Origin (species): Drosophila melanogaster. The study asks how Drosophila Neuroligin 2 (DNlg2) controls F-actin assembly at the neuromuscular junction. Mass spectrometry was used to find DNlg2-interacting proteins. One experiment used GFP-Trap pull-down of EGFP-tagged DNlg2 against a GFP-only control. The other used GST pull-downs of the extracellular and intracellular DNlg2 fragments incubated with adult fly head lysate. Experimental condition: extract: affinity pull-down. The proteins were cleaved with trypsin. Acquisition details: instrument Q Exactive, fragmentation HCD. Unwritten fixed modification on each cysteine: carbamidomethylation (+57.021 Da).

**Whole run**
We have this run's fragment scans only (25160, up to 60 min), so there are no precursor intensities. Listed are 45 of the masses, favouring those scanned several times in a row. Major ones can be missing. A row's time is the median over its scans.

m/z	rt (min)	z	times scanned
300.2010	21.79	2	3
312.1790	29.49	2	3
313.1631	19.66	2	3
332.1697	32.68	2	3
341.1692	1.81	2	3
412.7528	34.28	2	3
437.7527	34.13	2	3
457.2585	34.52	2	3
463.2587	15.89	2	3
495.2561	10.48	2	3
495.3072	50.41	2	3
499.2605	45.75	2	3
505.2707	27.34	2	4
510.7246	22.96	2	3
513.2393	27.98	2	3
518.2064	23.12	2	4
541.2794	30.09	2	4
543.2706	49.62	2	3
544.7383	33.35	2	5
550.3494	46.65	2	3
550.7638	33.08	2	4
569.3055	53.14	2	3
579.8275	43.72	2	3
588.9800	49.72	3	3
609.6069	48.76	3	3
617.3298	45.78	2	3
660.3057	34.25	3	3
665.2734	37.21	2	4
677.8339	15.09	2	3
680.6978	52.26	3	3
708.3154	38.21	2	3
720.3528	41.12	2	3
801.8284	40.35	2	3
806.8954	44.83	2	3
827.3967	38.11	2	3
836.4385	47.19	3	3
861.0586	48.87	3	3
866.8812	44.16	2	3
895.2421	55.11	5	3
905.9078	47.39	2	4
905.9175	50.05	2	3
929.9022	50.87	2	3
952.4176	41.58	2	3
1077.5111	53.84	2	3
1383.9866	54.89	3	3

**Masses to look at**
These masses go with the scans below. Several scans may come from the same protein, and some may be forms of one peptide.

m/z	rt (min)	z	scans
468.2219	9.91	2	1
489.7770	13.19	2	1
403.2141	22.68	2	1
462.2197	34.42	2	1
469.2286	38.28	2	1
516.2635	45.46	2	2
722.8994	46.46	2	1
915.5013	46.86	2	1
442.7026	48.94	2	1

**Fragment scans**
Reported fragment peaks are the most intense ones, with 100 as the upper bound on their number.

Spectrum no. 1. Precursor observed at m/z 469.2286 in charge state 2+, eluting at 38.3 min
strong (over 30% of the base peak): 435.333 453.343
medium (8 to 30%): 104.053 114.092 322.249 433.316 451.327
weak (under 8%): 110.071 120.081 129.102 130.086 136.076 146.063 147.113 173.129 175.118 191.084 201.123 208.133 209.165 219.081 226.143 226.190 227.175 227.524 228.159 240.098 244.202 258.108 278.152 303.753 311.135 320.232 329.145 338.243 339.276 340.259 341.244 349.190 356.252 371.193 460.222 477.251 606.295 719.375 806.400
Peptide: MSIEQAMK (probable)
Fragment assignments: imm. M (104.053) | y1-H2O+ (129.102) | y1-NH3+ (130.086) | y1+ (147.113) | a2+ (191.084) | b2+ (219.081) | y2+ (278.152) | y3+ (349.190) | precursor-H2O++ (460.222) | y4+ (477.251) | y5+ (606.295) | y6+ (719.375) | y7+ (806.400)

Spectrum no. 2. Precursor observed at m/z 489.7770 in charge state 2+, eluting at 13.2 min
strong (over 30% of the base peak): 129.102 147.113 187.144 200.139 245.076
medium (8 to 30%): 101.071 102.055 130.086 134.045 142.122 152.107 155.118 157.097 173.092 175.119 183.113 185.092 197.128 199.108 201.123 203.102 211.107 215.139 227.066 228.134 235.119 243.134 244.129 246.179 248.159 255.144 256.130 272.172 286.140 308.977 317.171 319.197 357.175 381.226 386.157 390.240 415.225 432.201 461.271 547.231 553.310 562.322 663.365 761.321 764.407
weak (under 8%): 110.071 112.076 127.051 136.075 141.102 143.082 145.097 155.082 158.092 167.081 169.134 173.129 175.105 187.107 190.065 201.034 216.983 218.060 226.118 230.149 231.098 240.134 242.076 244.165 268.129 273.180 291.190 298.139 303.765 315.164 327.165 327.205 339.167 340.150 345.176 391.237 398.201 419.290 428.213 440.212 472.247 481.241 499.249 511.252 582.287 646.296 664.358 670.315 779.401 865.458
Peptide: ITTTTAAATK (confident)
Fragment assignments: y1-H2O+ (129.102) | y1-NH3+ (130.086) | y1+ (147.113) | a2+ (187.144) | b2-H2O+ (197.128) | b2+ (215.139) | internal-TAA-H2O (226.118) | y2-H2O+ (230.149) | internal-TAA (244.129) | y2+ (248.159) | internal-TAAA (315.164) | y3+ (319.197) | internal-TTAA (345.176) | y4+ (390.240) | y5+ (461.271) | y6+ (562.322) | y7+ (663.365) | y8+ (764.407) | y9+ (865.458)

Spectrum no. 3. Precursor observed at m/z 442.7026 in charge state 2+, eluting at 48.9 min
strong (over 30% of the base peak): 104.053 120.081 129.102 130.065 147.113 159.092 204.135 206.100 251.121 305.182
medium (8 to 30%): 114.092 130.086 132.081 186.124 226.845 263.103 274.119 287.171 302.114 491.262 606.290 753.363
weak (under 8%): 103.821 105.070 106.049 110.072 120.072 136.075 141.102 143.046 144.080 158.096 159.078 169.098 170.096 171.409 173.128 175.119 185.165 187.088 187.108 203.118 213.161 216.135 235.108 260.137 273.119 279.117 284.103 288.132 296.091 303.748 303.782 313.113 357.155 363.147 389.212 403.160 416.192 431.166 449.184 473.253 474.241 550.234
Peptide: MFDWTGK (confident)
Fragment assignments: imm. M (104.053) | imm. F (120.081) | y1-H2O+ (129.102) | y1-NH3+ (130.086) | y1+ (147.113) | internal-TG (159.078) | imm. W (159.092) | y2-H2O+ (186.124) | y2-NH3+ (187.108) | y2+ (204.135) | internal-FD-CO (235.108) | a2+ (251.121) | internal-FD (263.103) | internal-DW-CO (274.119) | b2+ (279.117) | y3-H2O+ (287.171) | internal-DW (302.114) | y3+ (305.182) | internal-DWT (403.160) | internal-FDW (449.184) | y4-H2O+ (473.253) | y4+ (491.262) | internal-FDWT (550.234) | y5+ (606.290) | y6+ (753.363)

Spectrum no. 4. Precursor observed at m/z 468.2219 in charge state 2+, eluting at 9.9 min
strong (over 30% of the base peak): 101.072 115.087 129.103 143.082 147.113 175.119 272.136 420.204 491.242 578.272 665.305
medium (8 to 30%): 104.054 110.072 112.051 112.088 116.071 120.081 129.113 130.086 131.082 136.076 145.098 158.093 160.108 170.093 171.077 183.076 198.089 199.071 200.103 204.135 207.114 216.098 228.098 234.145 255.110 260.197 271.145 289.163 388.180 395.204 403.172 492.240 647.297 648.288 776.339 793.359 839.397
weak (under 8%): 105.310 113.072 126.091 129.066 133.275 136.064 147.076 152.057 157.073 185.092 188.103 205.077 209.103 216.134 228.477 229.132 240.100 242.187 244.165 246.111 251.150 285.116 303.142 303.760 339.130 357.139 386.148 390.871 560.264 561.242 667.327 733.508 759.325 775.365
Peptide: AAQSSAMNR (confident)
Fragment assignments: imm. Q (101.072) | imm. M (104.054) | imm. R-NH3 (112.088) | a2+ (115.087) | imm. R (129.113) | b2+ (143.082) | y1-NH3+ (158.093) | y1+ (175.119) | internal-QS-CO (188.103) | internal-QS-H2O (198.089) | internal-AQ (200.103) | internal-QS (216.098) | internal-SSA-H2O (228.098) | internal-SSA (246.111) | y2-NH3+ (272.136) | y2+ (289.163) | y7-H2O++ (388.180) | y3-NH3+ (403.172) | y3+ (420.204) | y4+ (491.242) | y5-H2O+ (560.264) | y5-NH3+ (561.242) | y5+ (578.272) | y6-H2O+ (647.297) | y6+ (665.305) | y7-NH3+ (776.339) | y7+ (793.359)

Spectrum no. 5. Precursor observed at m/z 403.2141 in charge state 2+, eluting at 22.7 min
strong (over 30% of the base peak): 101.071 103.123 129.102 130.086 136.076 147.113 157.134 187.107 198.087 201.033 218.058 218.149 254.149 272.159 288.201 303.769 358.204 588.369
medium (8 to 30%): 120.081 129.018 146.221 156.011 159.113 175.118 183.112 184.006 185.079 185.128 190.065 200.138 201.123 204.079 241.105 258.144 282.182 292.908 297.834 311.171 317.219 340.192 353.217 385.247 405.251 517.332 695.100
Peptide: GCALSVAK (confident)
Fragment assignments: y1-H2O+ (129.102) | y1-NH3+ (130.086) | y1+ (147.113) | a2+ (190.065) | y2-H2O+ (200.138) | y2-NH3+ (201.123) | b2+ (218.058) | y2+ (218.149) | internal-ALS-H2O (254.149) | internal-SVA (258.144) | internal-ALS (272.159) | y3+ (317.219) | y5+ (517.332) | y6+ (588.369)

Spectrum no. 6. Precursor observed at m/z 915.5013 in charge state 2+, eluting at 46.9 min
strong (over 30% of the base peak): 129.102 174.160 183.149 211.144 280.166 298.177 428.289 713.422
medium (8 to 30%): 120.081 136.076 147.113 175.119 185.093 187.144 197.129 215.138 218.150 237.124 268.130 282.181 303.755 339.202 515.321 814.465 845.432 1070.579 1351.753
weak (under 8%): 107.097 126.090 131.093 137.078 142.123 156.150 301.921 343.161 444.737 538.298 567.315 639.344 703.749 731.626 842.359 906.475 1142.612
Peptide: LTTYPLAGAQTPTSPLAK (confident)
Fragment assignments: y1-H2O+ (129.102) | imm. Y (136.076) | y1+ (147.113) | a2+ (187.144) | b2-H2O+ (197.129) | b2+ (215.138) | y2+ (218.150) | internal-PLA (282.181) | b3-H2O+ (298.177) | internal-PLAG (339.202) | y4+ (428.289) | y5+ (515.321) | internal-PLAGAQ (538.298) | internal-PTSPLA (567.315) | y7+ (713.422) | y8+ (814.465) | y11+ (1070.579) | y14+ (1351.753)

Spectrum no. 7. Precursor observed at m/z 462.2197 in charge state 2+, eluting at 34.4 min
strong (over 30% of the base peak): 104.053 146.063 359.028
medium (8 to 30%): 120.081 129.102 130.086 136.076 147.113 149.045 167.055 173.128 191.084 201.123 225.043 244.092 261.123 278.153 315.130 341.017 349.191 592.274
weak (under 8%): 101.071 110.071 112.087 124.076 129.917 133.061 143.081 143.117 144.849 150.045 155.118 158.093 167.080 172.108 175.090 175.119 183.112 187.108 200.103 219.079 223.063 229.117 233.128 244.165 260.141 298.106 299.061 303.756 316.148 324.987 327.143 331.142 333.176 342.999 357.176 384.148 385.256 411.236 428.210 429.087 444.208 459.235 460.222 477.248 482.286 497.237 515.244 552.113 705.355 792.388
Peptide: MSIDQAMK (confident)
Fragment assignments: imm. Q (101.071) | imm. M (104.053) | y1-H2O+ (129.102) | y1-NH3+ (130.086) | y1+ (147.113) | a2+ (191.084) | b2+ (219.079) | y2-H2O+ (260.141) | y2-NH3+ (261.123) | y2+ (278.153) | internal-DQA (315.130) | internal-SID (316.148) | internal-QAM (331.142) | y3+ (349.191) | internal-IDQ (357.176) | internal-IDQA (428.210) | internal-SIDQ (444.208) | y4-H2O+ (459.235) | y4-NH3+ (460.222) | y4+ (477.248) | y5+ (592.274) | y6+ (705.355) | y7+ (792.388)

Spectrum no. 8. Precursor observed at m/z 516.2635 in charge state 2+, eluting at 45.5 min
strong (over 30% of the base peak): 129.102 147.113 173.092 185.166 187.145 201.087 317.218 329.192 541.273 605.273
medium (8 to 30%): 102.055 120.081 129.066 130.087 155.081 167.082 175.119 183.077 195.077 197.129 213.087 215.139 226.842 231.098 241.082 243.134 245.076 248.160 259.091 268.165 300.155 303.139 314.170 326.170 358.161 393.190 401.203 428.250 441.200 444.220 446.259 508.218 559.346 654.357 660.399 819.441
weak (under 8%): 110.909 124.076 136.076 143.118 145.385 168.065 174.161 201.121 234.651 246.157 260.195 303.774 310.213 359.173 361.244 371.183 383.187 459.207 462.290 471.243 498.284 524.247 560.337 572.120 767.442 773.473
Peptide: EALLPDM[Oxidation]AR (confident)
Fragment assignments: a1+ (102.055) | a2+ (173.092) | y1+ (175.119) | b2-H2O+ (183.077) | b2+ (201.087) | y2+ (246.157) | y5++ (303.139) | b3+ (314.170) | internal-LPD (326.170) | y3-CH4SO+ (329.192) | y3+ (393.190) | y4-CH4SO+ (444.220) | y4+ (508.218) | y5-CH4SO+ (541.273) | y5+ (605.273) | y6-CH4SO+ (654.357) | y7-CH4SO+ (767.442)

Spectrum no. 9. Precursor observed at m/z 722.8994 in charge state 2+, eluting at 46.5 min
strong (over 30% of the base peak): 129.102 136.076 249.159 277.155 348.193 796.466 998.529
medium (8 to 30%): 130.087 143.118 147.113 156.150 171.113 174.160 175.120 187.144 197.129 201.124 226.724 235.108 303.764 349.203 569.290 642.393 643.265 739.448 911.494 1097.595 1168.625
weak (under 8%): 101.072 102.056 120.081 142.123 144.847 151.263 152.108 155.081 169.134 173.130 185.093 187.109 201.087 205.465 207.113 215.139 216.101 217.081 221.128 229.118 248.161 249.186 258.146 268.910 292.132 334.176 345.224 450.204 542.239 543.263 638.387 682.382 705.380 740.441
Peptide: LYAVSDGPPSLAVR (probable)
Fragment assignments: imm. Y (136.076) | internal-AV-CO (143.118) | internal-GP (155.081) | internal-AV (171.113) | internal-SL-CO (173.130) | y1+ (175.120) | internal-PS (185.093) | internal-VS (187.109) | internal-SL (201.124) | internal-YA-CO (207.113) | internal-YA (235.108) | a2+ (249.159) | internal-AVS (258.146) | b2+ (277.155) | internal-YAV (334.176) | y3+ (345.224) | b3+ (348.193) | y6+ (642.393) | y7+ (739.448) | y8+ (796.466) | y9+ (911.494) | y10+ (998.529) | y11+ (1097.595) | y12+ (1168.625)

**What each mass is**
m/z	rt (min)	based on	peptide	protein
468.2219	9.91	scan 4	AAQSSAMNR	comt
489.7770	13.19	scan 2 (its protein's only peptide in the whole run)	ITTTTAAATK	Hex-A (rests on one peptide)
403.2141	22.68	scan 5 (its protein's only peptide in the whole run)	GCALSVAK	dMEMO (rests on one peptide)
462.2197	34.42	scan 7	MSIDQAMK	a variant or close relative of Fbp2
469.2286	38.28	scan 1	MSIEQAMK	Fbp2
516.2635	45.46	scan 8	EALLPDM[Oxidation]AR	Pu
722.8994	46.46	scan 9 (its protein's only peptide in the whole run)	LYAVSDGPPSLAVR	gfzf (rests on one peptide)
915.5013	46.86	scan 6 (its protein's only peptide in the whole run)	LTTYPLAGAQTPTSPLAK	CLIP-190 (rests on one peptide)
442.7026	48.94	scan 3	MFDWTGK	Fbp2

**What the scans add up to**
- Scans 1, 3 and 7: 3 peptides of Fat body protein 2 (Fbp2, P54398) or of its close relatives.